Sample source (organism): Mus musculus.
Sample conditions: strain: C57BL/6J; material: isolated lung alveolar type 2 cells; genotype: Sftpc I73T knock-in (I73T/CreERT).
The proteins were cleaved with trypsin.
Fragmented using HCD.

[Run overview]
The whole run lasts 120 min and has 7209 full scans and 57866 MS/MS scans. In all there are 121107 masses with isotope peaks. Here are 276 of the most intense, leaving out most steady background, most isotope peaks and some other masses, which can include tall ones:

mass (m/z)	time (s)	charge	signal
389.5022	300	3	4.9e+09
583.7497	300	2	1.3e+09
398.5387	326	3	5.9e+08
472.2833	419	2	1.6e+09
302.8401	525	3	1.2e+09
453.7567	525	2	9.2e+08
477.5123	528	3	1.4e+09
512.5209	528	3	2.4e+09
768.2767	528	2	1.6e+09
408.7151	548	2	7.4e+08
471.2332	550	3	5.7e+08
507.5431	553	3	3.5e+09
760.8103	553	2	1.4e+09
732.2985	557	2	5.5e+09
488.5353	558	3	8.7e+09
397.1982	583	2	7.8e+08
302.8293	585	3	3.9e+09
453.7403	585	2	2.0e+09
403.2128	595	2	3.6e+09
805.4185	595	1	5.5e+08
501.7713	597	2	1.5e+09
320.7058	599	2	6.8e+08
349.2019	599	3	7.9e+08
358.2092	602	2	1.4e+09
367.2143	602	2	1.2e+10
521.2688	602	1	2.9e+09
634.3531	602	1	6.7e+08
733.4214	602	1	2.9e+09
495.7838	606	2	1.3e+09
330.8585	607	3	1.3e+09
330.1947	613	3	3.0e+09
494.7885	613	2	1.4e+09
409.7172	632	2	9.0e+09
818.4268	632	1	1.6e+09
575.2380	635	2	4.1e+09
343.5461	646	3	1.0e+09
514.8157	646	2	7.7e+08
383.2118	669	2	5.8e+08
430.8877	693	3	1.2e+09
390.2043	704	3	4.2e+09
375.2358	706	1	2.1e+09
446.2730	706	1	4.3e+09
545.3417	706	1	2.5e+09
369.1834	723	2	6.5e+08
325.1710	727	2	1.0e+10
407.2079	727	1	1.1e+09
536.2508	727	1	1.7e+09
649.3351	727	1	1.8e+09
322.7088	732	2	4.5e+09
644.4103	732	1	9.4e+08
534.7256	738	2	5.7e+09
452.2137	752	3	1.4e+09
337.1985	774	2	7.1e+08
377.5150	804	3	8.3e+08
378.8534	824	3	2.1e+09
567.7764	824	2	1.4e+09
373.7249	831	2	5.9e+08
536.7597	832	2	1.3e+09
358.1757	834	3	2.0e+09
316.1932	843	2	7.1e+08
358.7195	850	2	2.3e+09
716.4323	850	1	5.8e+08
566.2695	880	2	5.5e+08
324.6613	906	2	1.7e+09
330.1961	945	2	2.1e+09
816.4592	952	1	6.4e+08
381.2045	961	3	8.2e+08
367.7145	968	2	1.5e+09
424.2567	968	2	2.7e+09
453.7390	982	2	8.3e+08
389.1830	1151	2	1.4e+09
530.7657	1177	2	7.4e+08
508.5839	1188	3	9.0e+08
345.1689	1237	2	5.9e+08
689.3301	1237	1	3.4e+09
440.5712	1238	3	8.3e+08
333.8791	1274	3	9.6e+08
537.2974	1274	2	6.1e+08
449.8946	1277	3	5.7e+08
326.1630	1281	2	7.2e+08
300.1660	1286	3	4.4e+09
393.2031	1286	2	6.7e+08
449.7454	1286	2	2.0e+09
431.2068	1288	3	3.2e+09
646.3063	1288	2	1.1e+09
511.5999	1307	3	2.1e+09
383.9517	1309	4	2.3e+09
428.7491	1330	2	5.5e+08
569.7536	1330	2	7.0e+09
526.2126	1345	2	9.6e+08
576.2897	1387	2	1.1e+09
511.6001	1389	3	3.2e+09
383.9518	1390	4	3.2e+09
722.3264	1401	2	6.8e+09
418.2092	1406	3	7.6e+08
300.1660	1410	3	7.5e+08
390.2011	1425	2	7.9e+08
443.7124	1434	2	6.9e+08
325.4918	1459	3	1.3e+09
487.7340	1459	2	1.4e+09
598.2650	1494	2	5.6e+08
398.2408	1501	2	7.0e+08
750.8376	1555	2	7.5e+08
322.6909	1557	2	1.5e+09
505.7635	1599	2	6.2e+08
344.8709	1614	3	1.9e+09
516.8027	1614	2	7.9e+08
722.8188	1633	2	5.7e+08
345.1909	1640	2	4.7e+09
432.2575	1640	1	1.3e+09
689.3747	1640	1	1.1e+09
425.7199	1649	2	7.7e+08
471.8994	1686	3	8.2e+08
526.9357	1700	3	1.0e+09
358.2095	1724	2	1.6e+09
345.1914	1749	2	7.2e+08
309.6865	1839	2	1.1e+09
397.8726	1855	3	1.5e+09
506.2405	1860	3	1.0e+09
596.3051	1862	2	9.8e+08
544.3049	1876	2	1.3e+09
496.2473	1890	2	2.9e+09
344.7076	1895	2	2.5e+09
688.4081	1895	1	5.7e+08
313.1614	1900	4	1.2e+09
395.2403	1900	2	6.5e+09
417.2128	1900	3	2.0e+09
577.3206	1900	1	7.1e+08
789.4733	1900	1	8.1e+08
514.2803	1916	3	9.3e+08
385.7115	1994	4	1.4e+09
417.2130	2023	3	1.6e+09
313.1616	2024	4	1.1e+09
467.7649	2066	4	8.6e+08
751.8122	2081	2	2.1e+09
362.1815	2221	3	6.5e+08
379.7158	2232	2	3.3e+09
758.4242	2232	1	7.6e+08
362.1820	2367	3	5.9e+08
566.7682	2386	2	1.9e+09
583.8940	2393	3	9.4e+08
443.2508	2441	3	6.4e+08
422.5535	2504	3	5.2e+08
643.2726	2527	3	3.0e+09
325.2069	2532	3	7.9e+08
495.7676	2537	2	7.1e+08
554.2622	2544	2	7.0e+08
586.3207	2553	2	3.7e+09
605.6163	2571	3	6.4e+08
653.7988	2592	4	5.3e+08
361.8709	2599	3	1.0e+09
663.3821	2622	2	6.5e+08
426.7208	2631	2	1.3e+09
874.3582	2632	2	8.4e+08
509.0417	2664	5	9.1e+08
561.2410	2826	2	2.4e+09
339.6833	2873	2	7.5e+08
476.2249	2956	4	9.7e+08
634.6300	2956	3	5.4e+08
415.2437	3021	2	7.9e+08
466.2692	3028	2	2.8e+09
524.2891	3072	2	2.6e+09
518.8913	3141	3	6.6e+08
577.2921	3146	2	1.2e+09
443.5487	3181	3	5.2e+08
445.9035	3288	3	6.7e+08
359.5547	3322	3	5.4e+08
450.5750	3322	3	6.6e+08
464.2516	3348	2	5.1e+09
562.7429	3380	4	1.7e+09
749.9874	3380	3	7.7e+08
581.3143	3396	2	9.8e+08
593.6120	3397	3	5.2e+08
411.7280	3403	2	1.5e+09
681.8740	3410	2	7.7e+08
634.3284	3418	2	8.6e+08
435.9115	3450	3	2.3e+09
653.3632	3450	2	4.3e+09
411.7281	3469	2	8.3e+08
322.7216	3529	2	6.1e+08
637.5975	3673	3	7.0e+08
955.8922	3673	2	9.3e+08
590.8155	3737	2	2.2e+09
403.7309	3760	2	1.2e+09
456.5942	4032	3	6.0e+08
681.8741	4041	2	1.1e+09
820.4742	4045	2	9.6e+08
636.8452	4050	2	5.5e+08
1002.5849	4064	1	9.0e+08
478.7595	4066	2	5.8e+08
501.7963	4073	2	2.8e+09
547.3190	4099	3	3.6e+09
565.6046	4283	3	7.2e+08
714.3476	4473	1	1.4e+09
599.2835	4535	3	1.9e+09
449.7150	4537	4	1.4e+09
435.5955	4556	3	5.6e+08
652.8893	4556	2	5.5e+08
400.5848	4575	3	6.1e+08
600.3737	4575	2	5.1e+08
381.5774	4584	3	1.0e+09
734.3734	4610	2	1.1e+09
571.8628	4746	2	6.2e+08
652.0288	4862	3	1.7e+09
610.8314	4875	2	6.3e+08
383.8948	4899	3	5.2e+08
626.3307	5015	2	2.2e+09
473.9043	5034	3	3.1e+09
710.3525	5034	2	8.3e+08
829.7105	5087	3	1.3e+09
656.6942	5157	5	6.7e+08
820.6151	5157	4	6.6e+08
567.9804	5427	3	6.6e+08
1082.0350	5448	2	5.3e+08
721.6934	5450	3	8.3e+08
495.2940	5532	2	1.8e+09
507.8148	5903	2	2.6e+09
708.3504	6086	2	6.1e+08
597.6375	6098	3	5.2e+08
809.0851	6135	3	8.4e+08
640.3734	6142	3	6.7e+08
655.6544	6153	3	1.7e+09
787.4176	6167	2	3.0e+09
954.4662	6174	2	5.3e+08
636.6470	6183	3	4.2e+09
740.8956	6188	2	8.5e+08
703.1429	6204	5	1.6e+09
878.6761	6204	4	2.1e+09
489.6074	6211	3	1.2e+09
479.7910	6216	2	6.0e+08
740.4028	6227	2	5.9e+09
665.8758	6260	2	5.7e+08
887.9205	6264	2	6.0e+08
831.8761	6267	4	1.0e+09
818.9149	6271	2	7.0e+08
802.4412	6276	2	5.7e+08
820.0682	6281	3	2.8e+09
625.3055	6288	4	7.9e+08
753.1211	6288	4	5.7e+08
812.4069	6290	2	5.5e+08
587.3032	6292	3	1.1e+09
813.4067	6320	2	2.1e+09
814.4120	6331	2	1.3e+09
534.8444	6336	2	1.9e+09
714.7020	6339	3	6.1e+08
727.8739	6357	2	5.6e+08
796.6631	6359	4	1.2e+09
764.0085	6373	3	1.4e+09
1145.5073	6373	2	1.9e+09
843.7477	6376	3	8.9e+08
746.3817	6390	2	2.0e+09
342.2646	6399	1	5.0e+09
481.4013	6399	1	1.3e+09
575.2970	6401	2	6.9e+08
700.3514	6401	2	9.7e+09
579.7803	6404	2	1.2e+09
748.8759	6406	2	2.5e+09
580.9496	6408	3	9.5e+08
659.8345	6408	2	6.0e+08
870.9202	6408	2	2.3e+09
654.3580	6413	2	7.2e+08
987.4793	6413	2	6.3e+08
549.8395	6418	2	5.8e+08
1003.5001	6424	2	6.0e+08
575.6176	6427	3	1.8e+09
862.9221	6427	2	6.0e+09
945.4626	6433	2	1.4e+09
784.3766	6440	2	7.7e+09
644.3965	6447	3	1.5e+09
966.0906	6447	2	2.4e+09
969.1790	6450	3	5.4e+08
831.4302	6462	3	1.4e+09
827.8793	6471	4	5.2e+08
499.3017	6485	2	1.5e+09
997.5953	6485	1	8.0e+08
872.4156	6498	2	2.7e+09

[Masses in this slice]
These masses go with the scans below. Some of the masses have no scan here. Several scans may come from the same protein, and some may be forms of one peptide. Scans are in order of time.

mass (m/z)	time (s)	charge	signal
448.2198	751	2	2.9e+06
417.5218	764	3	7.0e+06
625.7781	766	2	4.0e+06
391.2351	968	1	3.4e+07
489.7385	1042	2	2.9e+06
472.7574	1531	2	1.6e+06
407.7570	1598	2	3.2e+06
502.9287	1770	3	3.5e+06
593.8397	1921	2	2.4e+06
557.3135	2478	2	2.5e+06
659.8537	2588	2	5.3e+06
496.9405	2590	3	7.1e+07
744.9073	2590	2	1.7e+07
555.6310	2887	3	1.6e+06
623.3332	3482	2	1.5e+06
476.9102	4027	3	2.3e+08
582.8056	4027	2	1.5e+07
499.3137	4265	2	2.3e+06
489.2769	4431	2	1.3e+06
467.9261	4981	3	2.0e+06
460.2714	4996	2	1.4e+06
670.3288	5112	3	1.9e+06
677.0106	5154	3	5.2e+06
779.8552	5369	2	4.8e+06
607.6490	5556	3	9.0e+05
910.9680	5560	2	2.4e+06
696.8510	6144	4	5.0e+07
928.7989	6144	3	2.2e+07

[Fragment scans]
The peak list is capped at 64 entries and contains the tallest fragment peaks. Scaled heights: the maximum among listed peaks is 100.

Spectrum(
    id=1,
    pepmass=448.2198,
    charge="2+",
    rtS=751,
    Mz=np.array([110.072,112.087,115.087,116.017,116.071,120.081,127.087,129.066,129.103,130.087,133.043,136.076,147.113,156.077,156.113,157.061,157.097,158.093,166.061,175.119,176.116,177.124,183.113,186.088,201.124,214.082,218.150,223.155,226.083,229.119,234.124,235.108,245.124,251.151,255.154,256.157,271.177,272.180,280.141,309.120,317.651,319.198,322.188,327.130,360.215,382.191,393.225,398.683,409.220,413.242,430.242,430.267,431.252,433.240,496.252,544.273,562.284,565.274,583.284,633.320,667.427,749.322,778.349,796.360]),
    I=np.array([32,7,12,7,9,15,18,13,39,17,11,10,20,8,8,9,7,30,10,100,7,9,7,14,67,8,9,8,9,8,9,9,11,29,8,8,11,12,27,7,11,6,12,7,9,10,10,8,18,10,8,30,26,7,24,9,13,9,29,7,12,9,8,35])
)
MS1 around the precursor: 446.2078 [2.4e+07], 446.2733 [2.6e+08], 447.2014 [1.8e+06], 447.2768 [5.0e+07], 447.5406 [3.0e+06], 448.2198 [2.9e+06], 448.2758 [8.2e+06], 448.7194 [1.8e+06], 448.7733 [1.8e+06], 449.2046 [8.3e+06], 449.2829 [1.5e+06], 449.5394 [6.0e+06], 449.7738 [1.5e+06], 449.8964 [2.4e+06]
Proposed sequence: VGS(-h2o)SSSSFR
Confidence in the match: low
Also possible: VGSS(-h2o)SSSFR (low); VGSSS(-h2o)SSFR (very low)
The fragments leave the site open.
From: Keratin, type II cytoskeletal 8 (Krt8, P11679) (or a close relative)
Fragment ions (top candidate): 112.09 is Imm-R-17; 120.08 is Imm-F; 129.10 is a2; 157.10 is b2; 158.09 is y1-17; 175.12 is y1; 214.08 is internal GS(-h2o)S; 322.19 is y2; 398.68 is y8^2; 409.22 is y3; 496.25 is y4; 565.27 is y5-18; 583.28 is y5; 778.35 is y8-18; 796.36 is y8

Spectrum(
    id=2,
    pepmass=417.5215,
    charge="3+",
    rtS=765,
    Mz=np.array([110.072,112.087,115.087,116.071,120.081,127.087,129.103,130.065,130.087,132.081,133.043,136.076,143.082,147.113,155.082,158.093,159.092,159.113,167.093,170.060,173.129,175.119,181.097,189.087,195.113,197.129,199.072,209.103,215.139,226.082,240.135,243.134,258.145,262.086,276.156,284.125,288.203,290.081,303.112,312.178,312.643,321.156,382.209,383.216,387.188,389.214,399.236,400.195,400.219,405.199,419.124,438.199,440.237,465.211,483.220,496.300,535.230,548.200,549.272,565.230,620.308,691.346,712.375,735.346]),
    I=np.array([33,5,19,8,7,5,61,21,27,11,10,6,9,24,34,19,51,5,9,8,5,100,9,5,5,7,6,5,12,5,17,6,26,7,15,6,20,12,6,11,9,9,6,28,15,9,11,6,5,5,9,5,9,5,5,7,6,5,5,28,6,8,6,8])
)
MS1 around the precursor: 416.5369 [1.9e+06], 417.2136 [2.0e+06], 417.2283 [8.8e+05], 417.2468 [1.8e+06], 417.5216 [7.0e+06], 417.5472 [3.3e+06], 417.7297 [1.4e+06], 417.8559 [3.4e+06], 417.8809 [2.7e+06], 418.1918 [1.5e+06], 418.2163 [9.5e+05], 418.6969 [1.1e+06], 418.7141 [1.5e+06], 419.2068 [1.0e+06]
Proposed sequence: KENQWC(cam)EEK
Confidence in the match: very high
From: S-phase kinase-associated protein 1 (Skp1, Q9WTX5)
Fragment ions: 129.10 is y1-18; 130.09 is y1-17; 133.04 is Imm-C(cam); 147.11 is y1; 159.09 is Imm-W; 240.14 is b2-18; 258.15 is b2; 276.16 is y2; 387.19 is y3-18; 405.20 is y3; 419.12 is internal C(cam)EE; 483.22 is b4-17; 548.20 is y4-17; 565.23 is y4

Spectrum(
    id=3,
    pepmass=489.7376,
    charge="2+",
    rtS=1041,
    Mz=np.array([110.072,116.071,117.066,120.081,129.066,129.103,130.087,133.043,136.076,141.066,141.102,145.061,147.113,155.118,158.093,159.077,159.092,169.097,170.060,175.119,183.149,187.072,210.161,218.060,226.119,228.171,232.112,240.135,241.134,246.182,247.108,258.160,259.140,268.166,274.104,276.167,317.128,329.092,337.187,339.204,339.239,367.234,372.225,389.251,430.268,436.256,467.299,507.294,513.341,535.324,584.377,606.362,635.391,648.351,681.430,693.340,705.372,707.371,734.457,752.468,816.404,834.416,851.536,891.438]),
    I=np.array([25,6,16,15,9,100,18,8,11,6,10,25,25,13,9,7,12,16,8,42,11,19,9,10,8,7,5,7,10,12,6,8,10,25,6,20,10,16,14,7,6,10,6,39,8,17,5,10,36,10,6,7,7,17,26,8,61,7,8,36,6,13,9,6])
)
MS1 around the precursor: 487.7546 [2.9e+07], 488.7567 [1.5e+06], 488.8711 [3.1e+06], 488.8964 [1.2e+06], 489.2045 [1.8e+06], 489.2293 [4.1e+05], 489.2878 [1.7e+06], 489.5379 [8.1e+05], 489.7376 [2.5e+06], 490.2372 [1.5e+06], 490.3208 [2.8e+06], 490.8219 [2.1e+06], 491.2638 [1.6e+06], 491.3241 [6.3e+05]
Proposed sequence: SGEGC(cam)VITR
Confidence in the match: very high
From: Acid ceramidase (Asah1, Q9WV54)
Fragment ions: 117.07 is a2; 133.04 is Imm-C(cam); 145.06 is b2; 158.09 is y1-17; 175.12 is y1; 259.14 is y2-17; 274.10 is b3; 276.17 is y2; 317.13 is internal GC(cam)V; 372.23 is y3-17; 389.25 is y3; 648.35 is y5; 705.37 is y6; 816.40 is y7-18; 834.42 is y7; 891.44 is y8

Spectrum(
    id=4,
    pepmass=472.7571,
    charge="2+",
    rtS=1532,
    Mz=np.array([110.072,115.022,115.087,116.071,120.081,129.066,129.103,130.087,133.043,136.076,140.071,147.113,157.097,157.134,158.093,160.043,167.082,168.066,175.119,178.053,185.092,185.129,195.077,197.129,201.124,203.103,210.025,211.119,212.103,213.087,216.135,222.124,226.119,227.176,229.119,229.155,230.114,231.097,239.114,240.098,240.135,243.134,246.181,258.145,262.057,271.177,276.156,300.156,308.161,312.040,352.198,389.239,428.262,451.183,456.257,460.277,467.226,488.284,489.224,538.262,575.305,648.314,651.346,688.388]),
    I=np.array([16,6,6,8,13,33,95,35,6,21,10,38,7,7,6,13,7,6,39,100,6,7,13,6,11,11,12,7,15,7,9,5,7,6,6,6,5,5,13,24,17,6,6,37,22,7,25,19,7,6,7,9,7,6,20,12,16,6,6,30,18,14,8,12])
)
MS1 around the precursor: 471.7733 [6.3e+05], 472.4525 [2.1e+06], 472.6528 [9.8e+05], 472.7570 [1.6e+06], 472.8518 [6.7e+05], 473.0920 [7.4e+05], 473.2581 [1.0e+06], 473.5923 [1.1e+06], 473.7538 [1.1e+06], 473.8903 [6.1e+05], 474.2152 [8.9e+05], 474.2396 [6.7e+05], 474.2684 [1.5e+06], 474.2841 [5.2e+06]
Proposed sequence: QQLDAIEK
Confidence in the match: very high
From: Coiled-coil domain-containing protein 91 (Ccdc91, Q9D8L5)
Fragment ions: 129.10 is y1-18; 130.09 is y1-17; 147.11 is y1; 239.11 is b2-18; 240.10 is b2-17; 258.15 is y2-18; 276.16 is y2; 300.16 is internal LDA; 352.20 is b3-18; 389.24 is y3; 460.28 is y4; 467.23 is b4-18; 538.26 is b5-18; 575.31 is y5; 651.35 is b6-18; 688.39 is y6

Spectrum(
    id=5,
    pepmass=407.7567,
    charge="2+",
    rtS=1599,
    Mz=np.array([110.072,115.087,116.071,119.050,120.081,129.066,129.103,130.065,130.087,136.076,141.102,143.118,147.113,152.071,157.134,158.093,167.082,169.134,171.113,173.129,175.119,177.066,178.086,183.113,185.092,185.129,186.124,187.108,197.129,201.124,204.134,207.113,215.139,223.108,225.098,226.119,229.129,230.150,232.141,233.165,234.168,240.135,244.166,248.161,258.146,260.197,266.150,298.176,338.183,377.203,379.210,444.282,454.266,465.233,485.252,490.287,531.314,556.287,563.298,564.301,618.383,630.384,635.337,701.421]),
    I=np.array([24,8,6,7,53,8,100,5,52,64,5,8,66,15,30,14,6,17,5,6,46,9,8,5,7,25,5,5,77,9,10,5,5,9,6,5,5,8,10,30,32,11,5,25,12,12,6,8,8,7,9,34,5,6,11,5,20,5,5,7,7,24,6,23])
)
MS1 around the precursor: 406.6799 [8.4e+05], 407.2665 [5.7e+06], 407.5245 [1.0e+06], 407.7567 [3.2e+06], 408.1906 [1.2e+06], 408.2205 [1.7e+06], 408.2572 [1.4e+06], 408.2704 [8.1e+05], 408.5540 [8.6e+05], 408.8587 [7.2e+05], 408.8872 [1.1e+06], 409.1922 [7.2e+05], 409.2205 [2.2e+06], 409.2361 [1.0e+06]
Proposed sequence: IAVSPVTK
Confidence in the match: very high
From: Nuclear pore complex protein Nup133 (Nup133, Q8R0G9)
Fragment ions: 129.10 is y1-18; 130.09 is y1-17; 147.11 is y1; 157.13 is a2; 185.13 is b2; 230.15 is y2-18; 240.14 is internal AVS-18; 248.16 is y2; 258.15 is internal AVS; 298.18 is internal PVT; 444.28 is y4; 531.31 is y5; 630.38 is y6; 701.42 is y7

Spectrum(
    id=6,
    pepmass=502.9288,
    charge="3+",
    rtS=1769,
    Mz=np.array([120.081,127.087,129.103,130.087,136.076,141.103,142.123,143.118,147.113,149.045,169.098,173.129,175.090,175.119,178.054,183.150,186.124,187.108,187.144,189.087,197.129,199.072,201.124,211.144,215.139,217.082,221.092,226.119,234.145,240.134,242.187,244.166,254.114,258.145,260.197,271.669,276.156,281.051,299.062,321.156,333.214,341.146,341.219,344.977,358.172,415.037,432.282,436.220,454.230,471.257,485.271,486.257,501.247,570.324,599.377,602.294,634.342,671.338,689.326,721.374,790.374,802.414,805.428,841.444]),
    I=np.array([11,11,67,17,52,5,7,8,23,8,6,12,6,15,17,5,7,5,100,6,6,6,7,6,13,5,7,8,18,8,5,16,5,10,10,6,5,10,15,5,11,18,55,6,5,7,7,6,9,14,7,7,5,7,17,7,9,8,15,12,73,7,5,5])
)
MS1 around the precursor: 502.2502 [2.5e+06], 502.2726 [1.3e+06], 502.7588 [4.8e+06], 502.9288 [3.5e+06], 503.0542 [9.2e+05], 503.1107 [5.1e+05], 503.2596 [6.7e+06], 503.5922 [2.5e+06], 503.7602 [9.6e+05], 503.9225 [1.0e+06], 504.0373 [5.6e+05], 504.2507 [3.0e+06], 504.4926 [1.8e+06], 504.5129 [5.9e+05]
Proposed sequence: (cam)-DGKLVSESSDVVSK
Confidence in the match: low
Also possible: DGK(cam)LVSESSDVVSK (very low)
The fragments leave the site open.
From: Keratin, type II cytoskeletal 8 (Krt8, P11679) (or a close relative), if the peptide is right
Fragment ions (top candidate): 129.10 is y1-18; 130.09 is y1-17; 147.11 is y1; 234.15 is y2; 333.21 is y3; 341.15 is b3-17; 358.17 is b3; 432.28 is y4; 454.23 is b4-17; 471.26 is b4; 570.32 is b5; 634.34 is y6; 721.37 is y7

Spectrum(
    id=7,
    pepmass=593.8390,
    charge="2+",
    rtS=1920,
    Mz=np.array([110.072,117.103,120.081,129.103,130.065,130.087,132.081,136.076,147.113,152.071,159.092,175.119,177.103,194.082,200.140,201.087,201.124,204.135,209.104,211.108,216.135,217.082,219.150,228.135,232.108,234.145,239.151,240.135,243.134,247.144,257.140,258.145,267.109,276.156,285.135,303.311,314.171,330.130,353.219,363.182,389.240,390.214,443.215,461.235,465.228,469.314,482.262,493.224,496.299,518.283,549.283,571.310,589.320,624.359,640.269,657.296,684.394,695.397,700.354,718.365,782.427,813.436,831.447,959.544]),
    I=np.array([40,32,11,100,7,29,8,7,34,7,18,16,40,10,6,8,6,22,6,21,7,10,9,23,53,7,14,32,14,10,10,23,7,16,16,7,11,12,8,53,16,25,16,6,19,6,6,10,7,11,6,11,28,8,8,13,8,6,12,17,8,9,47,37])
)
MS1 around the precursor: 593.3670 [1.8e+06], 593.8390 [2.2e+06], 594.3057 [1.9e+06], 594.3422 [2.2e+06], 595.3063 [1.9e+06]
Proposed sequence: VQKLEAELEK
Confidence in the match: very high
From: Unconventional myosin-Va (Myo5c, E9Q1F5)
Fragment ions: 129.10 is y1-18; 130.09 is y1-17; 147.11 is y1; 200.14 is a2; 211.11 is b2-17; 228.14 is b2; 258.15 is y2-18; 276.16 is y2; 314.17 is internal LEA; 330.13 is internal EAE; 389.24 is y3; 443.22 is internal LEAE; 469.31 is b4; 518.28 is y4; 571.31 is y5-18; 589.32 is y5; 700.35 is y6-18; 718.37 is y6; 813.44 is y7-18; 831.45 is y7; 959.54 is y8

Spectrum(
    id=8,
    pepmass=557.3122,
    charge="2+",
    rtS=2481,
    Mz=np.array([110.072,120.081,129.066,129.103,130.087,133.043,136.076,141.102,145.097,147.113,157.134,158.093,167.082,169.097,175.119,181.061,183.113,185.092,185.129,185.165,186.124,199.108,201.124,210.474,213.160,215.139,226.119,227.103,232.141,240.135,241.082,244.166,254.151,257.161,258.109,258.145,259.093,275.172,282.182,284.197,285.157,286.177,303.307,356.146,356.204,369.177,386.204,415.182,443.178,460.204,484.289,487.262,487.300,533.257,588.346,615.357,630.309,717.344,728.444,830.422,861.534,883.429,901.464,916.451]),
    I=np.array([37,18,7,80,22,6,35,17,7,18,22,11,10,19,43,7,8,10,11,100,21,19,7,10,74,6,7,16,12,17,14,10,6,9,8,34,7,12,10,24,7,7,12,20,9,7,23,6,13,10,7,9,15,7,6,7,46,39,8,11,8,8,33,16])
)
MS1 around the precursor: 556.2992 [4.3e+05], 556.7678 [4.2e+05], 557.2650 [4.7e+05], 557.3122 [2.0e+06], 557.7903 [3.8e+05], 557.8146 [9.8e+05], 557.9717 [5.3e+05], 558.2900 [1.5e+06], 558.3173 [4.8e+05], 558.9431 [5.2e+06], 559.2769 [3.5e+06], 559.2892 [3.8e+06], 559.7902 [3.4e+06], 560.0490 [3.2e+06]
Proposed sequence: VLAISPEEQK
Confidence in the match: very high
From: Unconventional myosin-XVIIIa (Myo18a, Q9JMH9)
Fragment ions: 129.10 is y1-18; 130.09 is y1-17; 147.11 is y1; 185.17 is a2; 213.16 is b2; 257.16 is y2-18; 258.15 is y2-17; 275.17 is y2; 284.20 is b3; 356.15 is internal PEE; 386.20 is y3-18; 443.18 is internal SPEE; 533.26 is y4; 630.31 is y5; 717.34 is y6; 830.42 is y7; 901.46 is y8

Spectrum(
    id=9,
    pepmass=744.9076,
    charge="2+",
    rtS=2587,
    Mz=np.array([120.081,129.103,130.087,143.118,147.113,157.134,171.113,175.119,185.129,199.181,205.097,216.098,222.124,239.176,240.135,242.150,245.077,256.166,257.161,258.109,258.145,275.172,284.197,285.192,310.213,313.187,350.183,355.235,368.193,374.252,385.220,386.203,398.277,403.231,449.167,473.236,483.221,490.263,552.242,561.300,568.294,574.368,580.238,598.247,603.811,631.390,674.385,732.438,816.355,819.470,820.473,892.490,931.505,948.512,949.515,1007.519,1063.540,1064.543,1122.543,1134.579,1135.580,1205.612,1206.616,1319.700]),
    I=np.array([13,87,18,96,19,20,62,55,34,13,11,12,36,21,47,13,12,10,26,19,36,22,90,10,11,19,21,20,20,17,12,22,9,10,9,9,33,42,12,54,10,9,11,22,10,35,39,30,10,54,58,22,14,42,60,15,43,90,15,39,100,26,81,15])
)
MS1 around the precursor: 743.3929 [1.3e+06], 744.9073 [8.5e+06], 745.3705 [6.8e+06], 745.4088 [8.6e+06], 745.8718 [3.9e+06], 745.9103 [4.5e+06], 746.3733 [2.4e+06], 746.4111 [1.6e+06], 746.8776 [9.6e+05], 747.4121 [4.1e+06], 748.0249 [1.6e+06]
Proposed sequence: GILAADESTGSIAKR
Confidence in the match: very high
From: Fructose-bisphosphate aldolase A (Aldoa, P05064)
Fragment ions: 143.12 is a2; 171.11 is b2; 175.12 is y1; 240.14 is internal GSI-18; 256.17 is internal LAA; 258.11 is internal AAD; 258.15 is internal GSI; 284.20 is b3; 355.24 is b4; 374.25 is y3; 574.37 is y5; 631.39 is y6; 732.44 is y7; 819.47 is y8; 948.51 is y9; 1063.54 is y10; 1134.58 is y11; 1205.61 is y12

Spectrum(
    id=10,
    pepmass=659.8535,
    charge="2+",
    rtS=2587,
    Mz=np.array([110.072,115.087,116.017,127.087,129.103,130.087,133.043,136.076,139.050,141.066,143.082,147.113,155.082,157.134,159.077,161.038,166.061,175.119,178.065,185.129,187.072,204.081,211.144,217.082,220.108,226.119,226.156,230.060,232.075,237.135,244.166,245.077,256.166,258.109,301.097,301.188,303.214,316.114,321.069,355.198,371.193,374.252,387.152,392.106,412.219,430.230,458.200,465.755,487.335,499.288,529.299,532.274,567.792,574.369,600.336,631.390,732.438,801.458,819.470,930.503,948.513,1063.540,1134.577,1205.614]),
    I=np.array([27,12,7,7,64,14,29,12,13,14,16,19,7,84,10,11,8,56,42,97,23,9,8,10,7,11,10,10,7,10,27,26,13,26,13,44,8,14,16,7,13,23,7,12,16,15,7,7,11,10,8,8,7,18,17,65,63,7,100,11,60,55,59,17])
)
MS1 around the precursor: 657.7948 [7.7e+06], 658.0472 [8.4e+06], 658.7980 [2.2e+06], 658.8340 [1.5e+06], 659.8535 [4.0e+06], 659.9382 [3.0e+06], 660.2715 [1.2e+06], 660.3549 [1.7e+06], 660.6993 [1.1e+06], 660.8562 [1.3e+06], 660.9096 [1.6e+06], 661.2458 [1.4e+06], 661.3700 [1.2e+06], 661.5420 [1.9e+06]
Relative to scan 9, the neutral mass is about 170.11 Da lighter. The two peak together, so the shorter may have broken off the longer in the ion source. Recurring here: scan 9's y5, y6, y7, y8, y9, y10, y11 and y12. Moved by the same mass: that scan's b4 to 185.13 (b2 here).
Proposed sequence: LAADESTGSIAKR
Confidence in the match: very high
From: Fructose-bisphosphate aldolase A (Aldoa, P05064)
Fragment ions: 115.09 is internal AA-28; 141.07 is internal TG-18; 143.08 is internal AA; 157.13 is a2; 159.08 is internal TG; 175.12 is y1; 185.13 is b2; 187.07 is internal AD; 217.08 is internal ES; 245.08 is internal DE; 256.17 is b3; 258.11 is internal AAD; 303.21 is y2; 316.11 is internal ADE; 371.19 is b4; 374.25 is y3; 387.15 is internal AADE; 465.76 is y9-18^2; 487.34 is y4; 532.27 is y10^2; 567.79 is y11^2; 574.37 is y5; 631.39 is y6; 732.44 is y7; 801.46 is y8-18; 819.47 is y8; 930.50 is y9-18; 948.51 is y9; 1063.54 is y10; 1134.58 is y11; 1205.61 is y12

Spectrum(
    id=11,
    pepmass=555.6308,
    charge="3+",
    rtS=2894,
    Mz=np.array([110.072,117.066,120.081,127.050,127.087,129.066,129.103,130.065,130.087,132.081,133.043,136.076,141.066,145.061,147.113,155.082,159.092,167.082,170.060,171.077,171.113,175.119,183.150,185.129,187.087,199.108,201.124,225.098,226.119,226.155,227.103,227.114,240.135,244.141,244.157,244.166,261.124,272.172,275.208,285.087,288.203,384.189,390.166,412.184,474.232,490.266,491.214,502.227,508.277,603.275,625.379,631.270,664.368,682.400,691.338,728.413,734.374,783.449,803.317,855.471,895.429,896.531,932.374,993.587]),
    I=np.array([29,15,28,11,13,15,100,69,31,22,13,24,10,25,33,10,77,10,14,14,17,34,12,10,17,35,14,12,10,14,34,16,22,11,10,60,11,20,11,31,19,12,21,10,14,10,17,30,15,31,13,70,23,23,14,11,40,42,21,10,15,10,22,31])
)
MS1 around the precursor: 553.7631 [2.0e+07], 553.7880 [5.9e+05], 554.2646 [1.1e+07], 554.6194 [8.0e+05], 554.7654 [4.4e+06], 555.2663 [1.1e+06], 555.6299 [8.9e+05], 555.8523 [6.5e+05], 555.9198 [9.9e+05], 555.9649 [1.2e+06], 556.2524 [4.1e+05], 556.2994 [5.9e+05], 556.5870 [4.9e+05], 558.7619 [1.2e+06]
Proposed sequence: SGDGLQNPLTGPQKPR
Confidence in the match: very high
From: SH2 domain-containing protein 4A (Sh2d4a, Q9D7V1)
Fragment ions: 117.07 is a2; 127.05 is b2-18; 145.06 is b2; 175.12 is y1; 272.17 is y2; 412.18 is b5-18; 625.38 is y5; 682.40 is y6; 783.45 is y7; 896.53 is y8; 993.59 is y9
Likely interfering peptide: SREEEWDPEYTPK/3 at m/z 555.92, with 147.11 is y1; 244.14 is b2; 244.17 is y2; 502.23 is b4; 508.28 is y4; 631.27 is b5; 734.37 is y6; 932.37 is b7

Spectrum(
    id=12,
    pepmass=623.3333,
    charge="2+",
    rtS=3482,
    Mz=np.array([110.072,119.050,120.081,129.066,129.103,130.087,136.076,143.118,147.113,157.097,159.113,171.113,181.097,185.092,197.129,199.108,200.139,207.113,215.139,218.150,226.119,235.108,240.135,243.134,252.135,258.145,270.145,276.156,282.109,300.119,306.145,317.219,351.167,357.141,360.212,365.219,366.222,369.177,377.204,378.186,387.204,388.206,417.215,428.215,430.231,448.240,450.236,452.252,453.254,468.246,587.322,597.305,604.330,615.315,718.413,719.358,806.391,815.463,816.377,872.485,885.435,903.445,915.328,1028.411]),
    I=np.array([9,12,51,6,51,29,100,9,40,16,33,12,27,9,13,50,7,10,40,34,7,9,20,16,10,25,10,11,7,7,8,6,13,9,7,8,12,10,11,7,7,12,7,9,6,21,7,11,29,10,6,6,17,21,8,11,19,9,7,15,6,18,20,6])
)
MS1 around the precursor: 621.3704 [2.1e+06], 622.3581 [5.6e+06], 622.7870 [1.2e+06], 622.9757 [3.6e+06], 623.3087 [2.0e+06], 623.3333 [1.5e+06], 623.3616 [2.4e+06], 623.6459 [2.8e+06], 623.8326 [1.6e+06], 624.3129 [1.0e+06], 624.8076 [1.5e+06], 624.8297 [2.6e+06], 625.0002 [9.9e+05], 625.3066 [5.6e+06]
Proposed sequence: ELMGPSNSLVAK
Confidence in the match: very high
From: Nucleoside diphosphate kinase homolog 5 (Nme5, Q99MH5)
Fragment ions: 129.10 is y1-18; 130.09 is y1-17; 147.11 is y1; 200.14 is y2-18; 215.14 is a2; 218.15 is y2; 243.13 is b2; 317.22 is y3; 718.41 is y7; 815.46 is y8; 872.49 is y9

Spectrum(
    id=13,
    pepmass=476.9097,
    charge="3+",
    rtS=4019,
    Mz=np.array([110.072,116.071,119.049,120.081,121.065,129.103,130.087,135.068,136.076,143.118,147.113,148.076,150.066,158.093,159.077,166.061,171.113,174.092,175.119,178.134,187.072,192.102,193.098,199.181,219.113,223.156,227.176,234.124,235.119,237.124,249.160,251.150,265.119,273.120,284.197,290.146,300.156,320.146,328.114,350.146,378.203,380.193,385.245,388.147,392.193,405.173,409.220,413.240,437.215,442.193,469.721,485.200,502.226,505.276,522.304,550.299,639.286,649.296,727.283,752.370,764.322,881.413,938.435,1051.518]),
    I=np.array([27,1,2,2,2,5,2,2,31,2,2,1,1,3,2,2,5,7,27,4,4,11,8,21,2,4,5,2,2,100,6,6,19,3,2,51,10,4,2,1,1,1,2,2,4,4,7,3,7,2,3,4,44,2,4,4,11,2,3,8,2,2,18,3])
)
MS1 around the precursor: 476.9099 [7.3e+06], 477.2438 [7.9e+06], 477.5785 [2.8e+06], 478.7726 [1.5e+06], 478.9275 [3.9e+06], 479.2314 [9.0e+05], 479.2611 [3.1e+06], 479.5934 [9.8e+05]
Proposed sequence: TYIIGELHPDDR
Confidence in the match: very high
From: Cytochrome b5 (Cyb5a, P56395)
Fragment ions: 110.07 is Imm-H; 136.08 is Imm-Y; 143.12 is internal IG-28; 158.09 is y1-17; 159.08 is internal GE-28; 171.11 is internal IG; 175.12 is y1; 187.07 is internal GE; 199.18 is internal II-28; 223.16 is internal LH-28; 227.18 is internal II; 235.12 is internal HP; 237.12 is a2; 251.15 is internal LH; 265.12 is b2; 273.12 is y2-17; 284.20 is internal IIG; 290.15 is y2; 300.16 is internal IGE; 320.15 is y5^2; 328.11 is internal PDD; 350.15 is internal HPD; 378.20 is b3; 380.19 is internal ELH; 388.15 is y3-17; 405.17 is y3; 413.24 is internal IIGE; 437.22 is internal GELH; 469.72 is y8^2; 485.20 is y4-17; 502.23 is y4; 639.29 is y5; 752.37 is y6; 881.41 is y7; 938.44 is y8; 1051.52 is y9

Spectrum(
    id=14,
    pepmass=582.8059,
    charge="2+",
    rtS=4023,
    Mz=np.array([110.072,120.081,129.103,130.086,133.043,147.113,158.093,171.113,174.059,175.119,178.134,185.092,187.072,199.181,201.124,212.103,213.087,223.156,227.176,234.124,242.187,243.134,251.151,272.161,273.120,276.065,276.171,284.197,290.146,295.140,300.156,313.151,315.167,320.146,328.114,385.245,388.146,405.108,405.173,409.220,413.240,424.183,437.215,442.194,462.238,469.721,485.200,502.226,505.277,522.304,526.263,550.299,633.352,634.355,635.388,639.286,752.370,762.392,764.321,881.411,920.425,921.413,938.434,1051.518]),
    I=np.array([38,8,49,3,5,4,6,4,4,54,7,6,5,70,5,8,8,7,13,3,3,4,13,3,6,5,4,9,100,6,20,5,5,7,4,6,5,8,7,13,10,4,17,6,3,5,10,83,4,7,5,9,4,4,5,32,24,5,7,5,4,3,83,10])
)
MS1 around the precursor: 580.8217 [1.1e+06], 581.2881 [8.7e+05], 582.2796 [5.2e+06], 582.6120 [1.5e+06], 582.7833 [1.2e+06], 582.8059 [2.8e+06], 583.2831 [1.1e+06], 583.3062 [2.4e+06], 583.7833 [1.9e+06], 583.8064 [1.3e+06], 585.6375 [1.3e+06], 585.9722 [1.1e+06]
Compared with scan 13, the neutral mass is about 264.11 Da lighter. The two peak together, so the shorter may have broken off the longer in the ion source. The peaks in common include that scan's y4, y5, y5^2, y6, y7, y8, y8^2 and y9.
Proposed sequence: IIGELHPDDR
Confidence in the match: very high
From: Cytochrome b5 (Cyb5a, P56395)
Fragment ions: 110.07 is Imm-H; 158.09 is y1-17; 171.11 is internal IG; 175.12 is y1; 185.09 is internal PD-28; 187.07 is internal GE; 199.18 is a2; 213.09 is internal PD; 223.16 is internal LH-28; 227.18 is b2; 243.13 is internal EL; 251.15 is internal LH; 273.12 is y2-17; 284.20 is b3; 290.15 is y2; 300.16 is internal IGE; 320.15 is y5^2; 328.11 is internal PDD; 385.25 is a4; 388.15 is y3-17; 405.17 is y3; 413.24 is b4; 437.22 is internal GELH; 469.72 is y8^2; 485.20 is y4-17; 502.23 is y4; 526.26 is y9^2; 639.29 is y5; 752.37 is y6; 881.41 is y7; 920.43 is y8-18; 921.41 is y8-17; 938.43 is y8; 1051.52 is y9

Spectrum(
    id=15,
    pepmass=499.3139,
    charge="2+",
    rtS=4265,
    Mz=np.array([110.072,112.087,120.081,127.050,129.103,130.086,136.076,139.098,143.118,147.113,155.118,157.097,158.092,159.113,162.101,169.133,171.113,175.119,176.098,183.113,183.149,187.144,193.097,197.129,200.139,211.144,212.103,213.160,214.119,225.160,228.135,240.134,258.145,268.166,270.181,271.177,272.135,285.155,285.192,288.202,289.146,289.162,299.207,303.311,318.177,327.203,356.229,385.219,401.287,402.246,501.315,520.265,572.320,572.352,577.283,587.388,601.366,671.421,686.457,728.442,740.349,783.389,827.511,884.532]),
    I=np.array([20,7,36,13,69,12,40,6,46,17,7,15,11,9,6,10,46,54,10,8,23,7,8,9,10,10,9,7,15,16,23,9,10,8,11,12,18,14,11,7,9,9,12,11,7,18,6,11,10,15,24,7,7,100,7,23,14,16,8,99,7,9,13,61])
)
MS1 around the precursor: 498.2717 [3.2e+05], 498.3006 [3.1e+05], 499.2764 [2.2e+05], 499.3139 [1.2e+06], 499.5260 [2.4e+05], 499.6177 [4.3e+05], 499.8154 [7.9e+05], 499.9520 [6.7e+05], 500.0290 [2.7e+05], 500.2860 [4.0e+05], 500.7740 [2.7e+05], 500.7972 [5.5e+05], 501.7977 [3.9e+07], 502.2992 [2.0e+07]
Proposed sequence: IGVGVAVLNR
Confidence in the match: very high
From: Kelch-like ECH-associated protein 1 (Keap1, Q9Z2X8)
Fragment ions: 112.09 is Imm-R-17; 129.10 is internal GV-28; 143.12 is a2; 157.10 is internal GV; 158.09 is y1-17; 171.11 is b2; 175.12 is y1; 200.14 is internal LN-28; 213.16 is internal VL; 214.12 is internal GVG; 228.14 is internal LN; 270.18 is b3; 272.14 is y2-17; 289.16 is y2; 299.21 is a4; 327.20 is b4; 385.22 is y3-17; 402.25 is y3; 501.32 is y4; 572.35 is y5; 671.42 is y6; 728.44 is y7; 827.51 is y8; 884.53 is y9

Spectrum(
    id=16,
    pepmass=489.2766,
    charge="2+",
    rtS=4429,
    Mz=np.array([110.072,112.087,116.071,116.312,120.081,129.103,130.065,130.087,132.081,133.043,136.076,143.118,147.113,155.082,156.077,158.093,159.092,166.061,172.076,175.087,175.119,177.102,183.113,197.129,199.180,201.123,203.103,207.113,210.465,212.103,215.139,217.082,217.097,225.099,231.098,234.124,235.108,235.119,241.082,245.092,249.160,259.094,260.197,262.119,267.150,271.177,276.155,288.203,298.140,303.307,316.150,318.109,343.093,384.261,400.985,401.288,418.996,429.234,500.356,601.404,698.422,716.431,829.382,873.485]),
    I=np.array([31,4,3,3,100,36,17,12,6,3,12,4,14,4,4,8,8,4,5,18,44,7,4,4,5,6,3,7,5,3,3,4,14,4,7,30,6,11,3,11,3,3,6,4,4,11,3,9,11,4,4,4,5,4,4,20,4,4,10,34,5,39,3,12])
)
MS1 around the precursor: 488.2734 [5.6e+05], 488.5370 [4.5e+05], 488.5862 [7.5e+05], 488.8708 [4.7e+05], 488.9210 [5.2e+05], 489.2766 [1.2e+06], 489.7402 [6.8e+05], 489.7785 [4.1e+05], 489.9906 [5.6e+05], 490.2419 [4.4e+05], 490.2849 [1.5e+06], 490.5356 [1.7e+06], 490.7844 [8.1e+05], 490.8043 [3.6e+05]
Proposed sequence: NFDTVIIR
Confidence in the match: very high
From: AFG1-like ATPase (Afg1l, Q3V384)
Fragment ions: 112.09 is Imm-R-17; 120.08 is Imm-F; 158.09 is y1-17; 175.12 is y1; 183.11 is internal TV-18; 201.12 is internal TV; 217.08 is internal DT; 234.12 is a2; 245.09 is b2-17; 262.12 is b2; 271.18 is y2-17; 288.20 is y2; 298.14 is internal DTV-18; 316.15 is internal DTV; 384.26 is y3-17; 401.29 is y3; 429.23 is internal DTVI; 500.36 is y4; 601.40 is y5; 698.42 is y6-18; 716.43 is y6

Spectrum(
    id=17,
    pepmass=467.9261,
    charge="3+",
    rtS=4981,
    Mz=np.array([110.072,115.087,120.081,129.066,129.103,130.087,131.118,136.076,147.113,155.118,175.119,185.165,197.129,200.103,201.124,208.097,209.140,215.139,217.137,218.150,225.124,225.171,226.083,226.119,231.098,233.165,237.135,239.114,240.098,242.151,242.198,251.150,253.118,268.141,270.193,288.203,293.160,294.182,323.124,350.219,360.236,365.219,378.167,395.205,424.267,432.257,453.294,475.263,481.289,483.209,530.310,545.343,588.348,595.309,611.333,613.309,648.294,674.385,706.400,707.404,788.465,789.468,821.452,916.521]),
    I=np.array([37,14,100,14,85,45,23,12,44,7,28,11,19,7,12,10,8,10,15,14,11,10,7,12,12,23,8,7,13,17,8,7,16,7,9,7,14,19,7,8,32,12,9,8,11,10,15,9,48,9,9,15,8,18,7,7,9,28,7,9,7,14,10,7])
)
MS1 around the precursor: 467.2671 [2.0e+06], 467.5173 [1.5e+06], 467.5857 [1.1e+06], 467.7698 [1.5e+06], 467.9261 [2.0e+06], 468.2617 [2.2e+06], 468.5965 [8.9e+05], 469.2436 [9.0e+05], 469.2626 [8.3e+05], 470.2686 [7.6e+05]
Proposed sequence: LQQQFNLHVFK
Confidence in the match: very high
From: Unconventional myosin-Va (Myo5c, E9Q1F5)
Fragment ions: 110.07 is Imm-H; 120.08 is Imm-F; 129.10 is y1-18; 130.09 is y1-17; 147.11 is y1; 197.13 is y3^2; 225.12 is b2-17; 242.15 is b2; 294.18 is y2; 350.22 is internal LHV; 530.31 is y4

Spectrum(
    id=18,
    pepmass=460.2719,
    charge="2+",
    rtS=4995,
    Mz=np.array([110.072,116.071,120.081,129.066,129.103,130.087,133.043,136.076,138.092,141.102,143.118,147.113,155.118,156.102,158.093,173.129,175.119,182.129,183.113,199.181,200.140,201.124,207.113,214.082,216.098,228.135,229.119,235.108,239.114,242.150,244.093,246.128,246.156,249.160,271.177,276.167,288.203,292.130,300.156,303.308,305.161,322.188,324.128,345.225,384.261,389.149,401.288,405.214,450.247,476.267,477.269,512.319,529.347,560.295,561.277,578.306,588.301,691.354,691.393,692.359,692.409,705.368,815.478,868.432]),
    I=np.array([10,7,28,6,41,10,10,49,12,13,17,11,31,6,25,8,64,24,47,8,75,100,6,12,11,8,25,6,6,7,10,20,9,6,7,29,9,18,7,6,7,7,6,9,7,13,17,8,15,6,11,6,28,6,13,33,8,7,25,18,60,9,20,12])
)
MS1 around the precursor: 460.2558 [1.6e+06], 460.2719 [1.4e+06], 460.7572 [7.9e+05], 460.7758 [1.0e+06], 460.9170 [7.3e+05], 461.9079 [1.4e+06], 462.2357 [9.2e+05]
Proposed sequence: NLYQLIR
Confidence in the match: very high
From: Unconventional myosin-Va (Myo5c, E9Q1F5)
Fragment ions: 136.08 is Imm-Y; 158.09 is y1-17; 175.12 is y1; 200.14 is a2; 228.14 is b2; 271.18 is y2-17; 288.20 is y2; 384.26 is y3-17; 401.29 is y3; 405.21 is internal LYQ; 512.32 is y4-17; 529.35 is y4; 692.41 is y5

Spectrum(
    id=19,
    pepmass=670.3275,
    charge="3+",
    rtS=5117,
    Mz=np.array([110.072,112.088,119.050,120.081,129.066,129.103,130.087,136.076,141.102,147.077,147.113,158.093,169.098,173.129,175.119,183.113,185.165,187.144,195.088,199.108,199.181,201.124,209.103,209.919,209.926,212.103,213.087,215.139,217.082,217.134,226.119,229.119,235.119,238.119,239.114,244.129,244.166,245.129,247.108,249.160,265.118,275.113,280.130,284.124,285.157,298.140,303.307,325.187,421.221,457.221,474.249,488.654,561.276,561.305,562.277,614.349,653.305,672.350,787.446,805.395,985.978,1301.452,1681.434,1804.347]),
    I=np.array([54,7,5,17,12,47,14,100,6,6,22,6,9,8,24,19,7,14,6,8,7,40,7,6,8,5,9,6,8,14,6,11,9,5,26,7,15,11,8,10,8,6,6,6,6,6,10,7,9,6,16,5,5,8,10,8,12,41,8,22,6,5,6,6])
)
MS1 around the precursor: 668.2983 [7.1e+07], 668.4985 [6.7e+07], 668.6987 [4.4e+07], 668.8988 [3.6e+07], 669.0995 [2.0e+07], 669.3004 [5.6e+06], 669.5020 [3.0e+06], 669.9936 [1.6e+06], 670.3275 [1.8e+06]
Proposed sequence: no confident match

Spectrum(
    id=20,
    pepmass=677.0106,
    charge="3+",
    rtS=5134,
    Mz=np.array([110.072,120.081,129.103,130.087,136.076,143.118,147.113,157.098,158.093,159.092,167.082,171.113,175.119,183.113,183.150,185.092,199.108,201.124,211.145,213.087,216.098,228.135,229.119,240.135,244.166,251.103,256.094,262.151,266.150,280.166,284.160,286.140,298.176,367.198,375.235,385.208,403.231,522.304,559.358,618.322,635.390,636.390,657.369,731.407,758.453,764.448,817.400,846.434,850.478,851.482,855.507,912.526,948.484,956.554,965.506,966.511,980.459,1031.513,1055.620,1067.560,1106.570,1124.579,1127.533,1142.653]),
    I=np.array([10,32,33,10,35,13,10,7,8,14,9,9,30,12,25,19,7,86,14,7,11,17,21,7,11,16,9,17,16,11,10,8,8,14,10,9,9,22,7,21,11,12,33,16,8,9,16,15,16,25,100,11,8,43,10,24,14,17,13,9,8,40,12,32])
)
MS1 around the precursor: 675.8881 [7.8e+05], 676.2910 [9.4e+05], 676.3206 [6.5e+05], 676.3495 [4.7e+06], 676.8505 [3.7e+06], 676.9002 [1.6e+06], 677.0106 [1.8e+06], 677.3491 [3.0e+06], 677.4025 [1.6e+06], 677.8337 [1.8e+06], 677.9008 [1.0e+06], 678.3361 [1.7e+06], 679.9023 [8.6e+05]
Proposed sequence: WQSQLGGLQGQDLSQVER
Confidence in the match: high
From: Laminin subunit alpha-5 (Lama5, Q61001)
Fragment ions: 158.09 is y1-17; 159.09 is Imm-W; 175.12 is y1; 266.15 is y4^2; 403.23 is y3; 618.32 is y5; 731.41 is y6; 846.43 is y7; 1031.51 is y9
Likely interfering peptide: DLGTDSQIFISR/2 at m/z 676.35, with 229.12 is b2; 262.15 is y2; 286.14 is b3; 375.24 is y3; 522.30 is y4; 635.39 is y5; 850.48 is y7; 965.51 is y8

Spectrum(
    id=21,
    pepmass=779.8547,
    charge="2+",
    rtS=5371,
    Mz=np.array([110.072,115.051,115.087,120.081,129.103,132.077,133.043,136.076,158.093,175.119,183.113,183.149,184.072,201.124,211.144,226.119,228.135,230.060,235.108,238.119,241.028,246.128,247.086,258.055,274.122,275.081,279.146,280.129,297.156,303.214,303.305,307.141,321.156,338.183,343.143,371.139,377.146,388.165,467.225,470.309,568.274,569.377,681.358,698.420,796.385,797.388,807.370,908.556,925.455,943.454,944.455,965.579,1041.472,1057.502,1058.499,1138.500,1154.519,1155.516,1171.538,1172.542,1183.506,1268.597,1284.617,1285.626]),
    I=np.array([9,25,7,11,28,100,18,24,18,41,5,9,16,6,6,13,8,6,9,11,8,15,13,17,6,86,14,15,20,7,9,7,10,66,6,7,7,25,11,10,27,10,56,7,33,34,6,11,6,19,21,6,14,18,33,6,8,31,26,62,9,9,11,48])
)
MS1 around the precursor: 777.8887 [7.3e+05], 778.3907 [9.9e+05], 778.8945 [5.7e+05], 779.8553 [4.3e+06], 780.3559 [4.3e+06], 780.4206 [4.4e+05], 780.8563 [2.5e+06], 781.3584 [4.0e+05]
Proposed sequence: NC(cam)LNNFDLTEYR
Confidence in the match: very high
From: Unconventional myosin-Va (Myo5c, E9Q1F5)
Fragment ions: 120.08 is Imm-F; 133.04 is Imm-C(cam); 136.08 is Imm-Y; 158.09 is y1-17; 175.12 is y1; 228.14 is internal LN; 246.13 is internal C(cam)L-28; 247.09 is a2; 258.06 is b2-17; 274.12 is internal C(cam)L; 275.08 is b2; 321.16 is y2-17; 338.18 is y2; 371.14 is b3-17; 377.15 is internal NFD; 388.17 is b3; 467.23 is y3; 568.27 is y4; 681.36 is y5; 796.39 is y6; 797.39 is y6 M+1; 943.45 is y7; 944.46 is y7 M+1; 1057.50 is y8; 1154.52 is y9-17; 1171.54 is y9; 1284.62 is y10

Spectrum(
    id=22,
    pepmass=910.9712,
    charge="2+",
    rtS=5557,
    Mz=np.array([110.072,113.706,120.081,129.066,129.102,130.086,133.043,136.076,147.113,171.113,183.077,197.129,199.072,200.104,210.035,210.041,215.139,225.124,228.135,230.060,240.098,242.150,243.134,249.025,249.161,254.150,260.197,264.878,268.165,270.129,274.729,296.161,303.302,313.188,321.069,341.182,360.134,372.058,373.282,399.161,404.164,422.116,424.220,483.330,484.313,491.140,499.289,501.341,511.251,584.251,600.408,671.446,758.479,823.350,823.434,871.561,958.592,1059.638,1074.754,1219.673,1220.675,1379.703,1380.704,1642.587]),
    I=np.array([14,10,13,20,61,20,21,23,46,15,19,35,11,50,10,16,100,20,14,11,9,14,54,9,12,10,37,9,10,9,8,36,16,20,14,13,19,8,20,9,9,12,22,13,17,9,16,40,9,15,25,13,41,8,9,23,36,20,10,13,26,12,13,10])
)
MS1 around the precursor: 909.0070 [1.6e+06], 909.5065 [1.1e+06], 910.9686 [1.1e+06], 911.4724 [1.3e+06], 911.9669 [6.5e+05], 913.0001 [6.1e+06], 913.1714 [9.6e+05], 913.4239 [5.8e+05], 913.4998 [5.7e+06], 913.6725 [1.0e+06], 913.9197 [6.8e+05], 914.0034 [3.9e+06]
Proposed sequence: EIAQC(cam)C(cam)TSLSAVQIIK
Confidence in the match: very high
From: Unconventional myosin-Va (Myo5c, E9Q1F5)
Fragment ions: 129.10 is y1-18; 130.09 is y1-17; 133.04 is Imm-C(cam); 147.11 is y1; 171.11 is internal AV; 200.10 is internal AQ; 215.14 is a2; 225.12 is b2-18; 228.14 is internal VQ; 242.15 is internal QI; 243.13 is b2; 260.20 is y2; 296.16 is b3-18; 313.19 is internal IAQ; 321.07 is internal C(cam)C(cam); 360.13 is internal AQC(cam); 373.28 is y3; 422.12 is internal C(cam)C(cam)T; 424.22 is b4-18; 483.33 is y4-18; 484.31 is y4-17; 501.34 is y4; 584.25 is b5-18; 600.41 is y5; 671.45 is y6; 758.48 is y7; 871.56 is y8; 958.59 is y9; 1059.64 is y10; 1219.67 is y11; 1379.70 is y12; 1380.70 is y12 M+1

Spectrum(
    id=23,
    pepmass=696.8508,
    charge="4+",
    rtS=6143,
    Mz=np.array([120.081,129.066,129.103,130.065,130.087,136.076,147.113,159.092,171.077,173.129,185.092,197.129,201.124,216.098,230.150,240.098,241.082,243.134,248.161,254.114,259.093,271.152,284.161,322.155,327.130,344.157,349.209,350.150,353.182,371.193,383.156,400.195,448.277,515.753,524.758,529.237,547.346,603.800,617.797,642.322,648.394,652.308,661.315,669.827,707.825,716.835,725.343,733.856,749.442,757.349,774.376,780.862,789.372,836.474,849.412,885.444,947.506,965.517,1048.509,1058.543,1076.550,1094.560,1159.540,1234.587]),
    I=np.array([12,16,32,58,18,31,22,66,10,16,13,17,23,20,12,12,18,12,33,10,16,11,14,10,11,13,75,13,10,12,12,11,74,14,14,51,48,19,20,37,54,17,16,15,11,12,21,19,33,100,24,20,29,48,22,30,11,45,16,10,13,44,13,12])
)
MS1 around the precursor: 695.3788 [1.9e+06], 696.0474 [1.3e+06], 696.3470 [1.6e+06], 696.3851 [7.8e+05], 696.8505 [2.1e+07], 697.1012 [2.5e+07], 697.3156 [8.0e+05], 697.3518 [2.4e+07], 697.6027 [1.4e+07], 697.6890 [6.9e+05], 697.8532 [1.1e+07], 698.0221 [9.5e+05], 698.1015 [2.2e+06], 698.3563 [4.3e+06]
Proposed sequence: NREELDKYWSQQIEESTTVVTTK
Confidence in the match: very high
From: Keratin, type I cytoskeletal 18 (Krt18, P05784) (or a close relative)
Fragment ions: 129.10 is y1-18; 130.09 is y1-17; 136.08 is Imm-Y; 147.11 is y1; 159.09 is Imm-W; 173.13 is internal TV-28; 201.12 is internal TV; 216.10 is internal SQ; 230.15 is y2-18; 241.08 is internal EE-18; 243.13 is internal EL; 248.16 is y2; 259.09 is internal EE; 271.15 is b2; 322.16 is internal YW-28; 344.16 is internal SQQ; 349.21 is y3; 350.15 is internal YW; 353.18 is internal QIE-18; 371.19 is internal QIE; 400.20 is b3; 448.28 is y4; 515.75 is b8-18^2; 524.76 is b8^2; 529.24 is b4; 547.35 is y5; 617.80 is b9^2; 642.32 is b5; 648.39 is y6; 652.31 is b10-18^2; 661.32 is b10^2; 716.84 is b11-17^2; 725.34 is b11^2; 749.44 is y7; 757.35 is b6; 780.86 is b12-17^2; 789.37 is b12^2; 836.47 is y8; 885.44 is b7; 947.51 is y9-18; 965.52 is y9; 1048.51 is b8; 1076.55 is y10-18; 1094.56 is y10; 1234.59 is b9

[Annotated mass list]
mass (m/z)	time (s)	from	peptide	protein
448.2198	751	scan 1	VGS(-h2o)SSSSFR (site uncertain)	Krt8 (or a close relative)
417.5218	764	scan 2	KENQWC(cam)EEK	Skp1
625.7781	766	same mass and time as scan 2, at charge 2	KENQWC(cam)EEK	Skp1
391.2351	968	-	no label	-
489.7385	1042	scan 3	SGEGC(cam)VITR	Asah1
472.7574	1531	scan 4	QQLDAIEK	Ccdc91
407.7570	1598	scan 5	IAVSPVTK	Nup133
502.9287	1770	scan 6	(cam)-DGKLVSESSDVVSK (only a guess)	Krt8 (or a close relative), if the peptide is right
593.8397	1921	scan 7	VQKLEAELEK	Myo5c
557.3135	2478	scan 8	VLAISPEEQK	Myo18a
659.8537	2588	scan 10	LAADESTGSIAKR	Aldoa
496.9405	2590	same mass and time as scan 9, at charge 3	GILAADESTGSIAKR	Aldoa
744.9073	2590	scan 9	GILAADESTGSIAKR	Aldoa
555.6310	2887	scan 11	SGDGLQNPLTGPQKPR	Sh2d4a
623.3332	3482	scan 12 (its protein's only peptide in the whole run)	ELMGPSNSLVAK	Nme5 (rests on one peptide)
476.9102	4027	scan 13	TYIIGELHPDDR	Cyb5a
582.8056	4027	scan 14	IIGELHPDDR	Cyb5a
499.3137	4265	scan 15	IGVGVAVLNR	Keap1
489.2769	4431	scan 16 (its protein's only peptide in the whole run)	NFDTVIIR	Afg1l (rests on one peptide)
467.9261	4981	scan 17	LQQQFNLHVFK	Myo5c
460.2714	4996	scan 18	NLYQLIR	Myo5c
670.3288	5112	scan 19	no label	-
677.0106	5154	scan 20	WQSQLGGLQGQDLSQVER	Lama5
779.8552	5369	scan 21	NC(cam)LNNFDLTEYR	Myo5c
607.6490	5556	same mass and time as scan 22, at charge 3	EIAQC(cam)C(cam)TSLSAVQIIK	Myo5c
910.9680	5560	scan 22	EIAQC(cam)C(cam)TSLSAVQIIK	Myo5c
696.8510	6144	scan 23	NREELDKYWSQQIEESTTVVTTK	Krt18 (or a close relative)
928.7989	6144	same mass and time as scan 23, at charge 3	NREELDKYWSQQIEESTTVVTTK	Krt18 (or a close relative)

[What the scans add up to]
- Scans 7, 17, 18, 21 and 22: 5 peptides of Unconventional myosin-Va (Myo5c, E9Q1F5). These scans cover residues 459-469, 825-831, 926-935, 1475-1486 and 1653-1668 of its 1742 residues.
- Scans 9 and 10: 2 peptides of Fructose-bisphosphate aldolase A (Aldoa, P05064). These scans cover residues 29-43 of its 364 residues.
- Scans 13 and 14: 2 peptides of Cytochrome b5 (Cyb5a, P56395). These scans cover residues 78-89 of its 134 residues.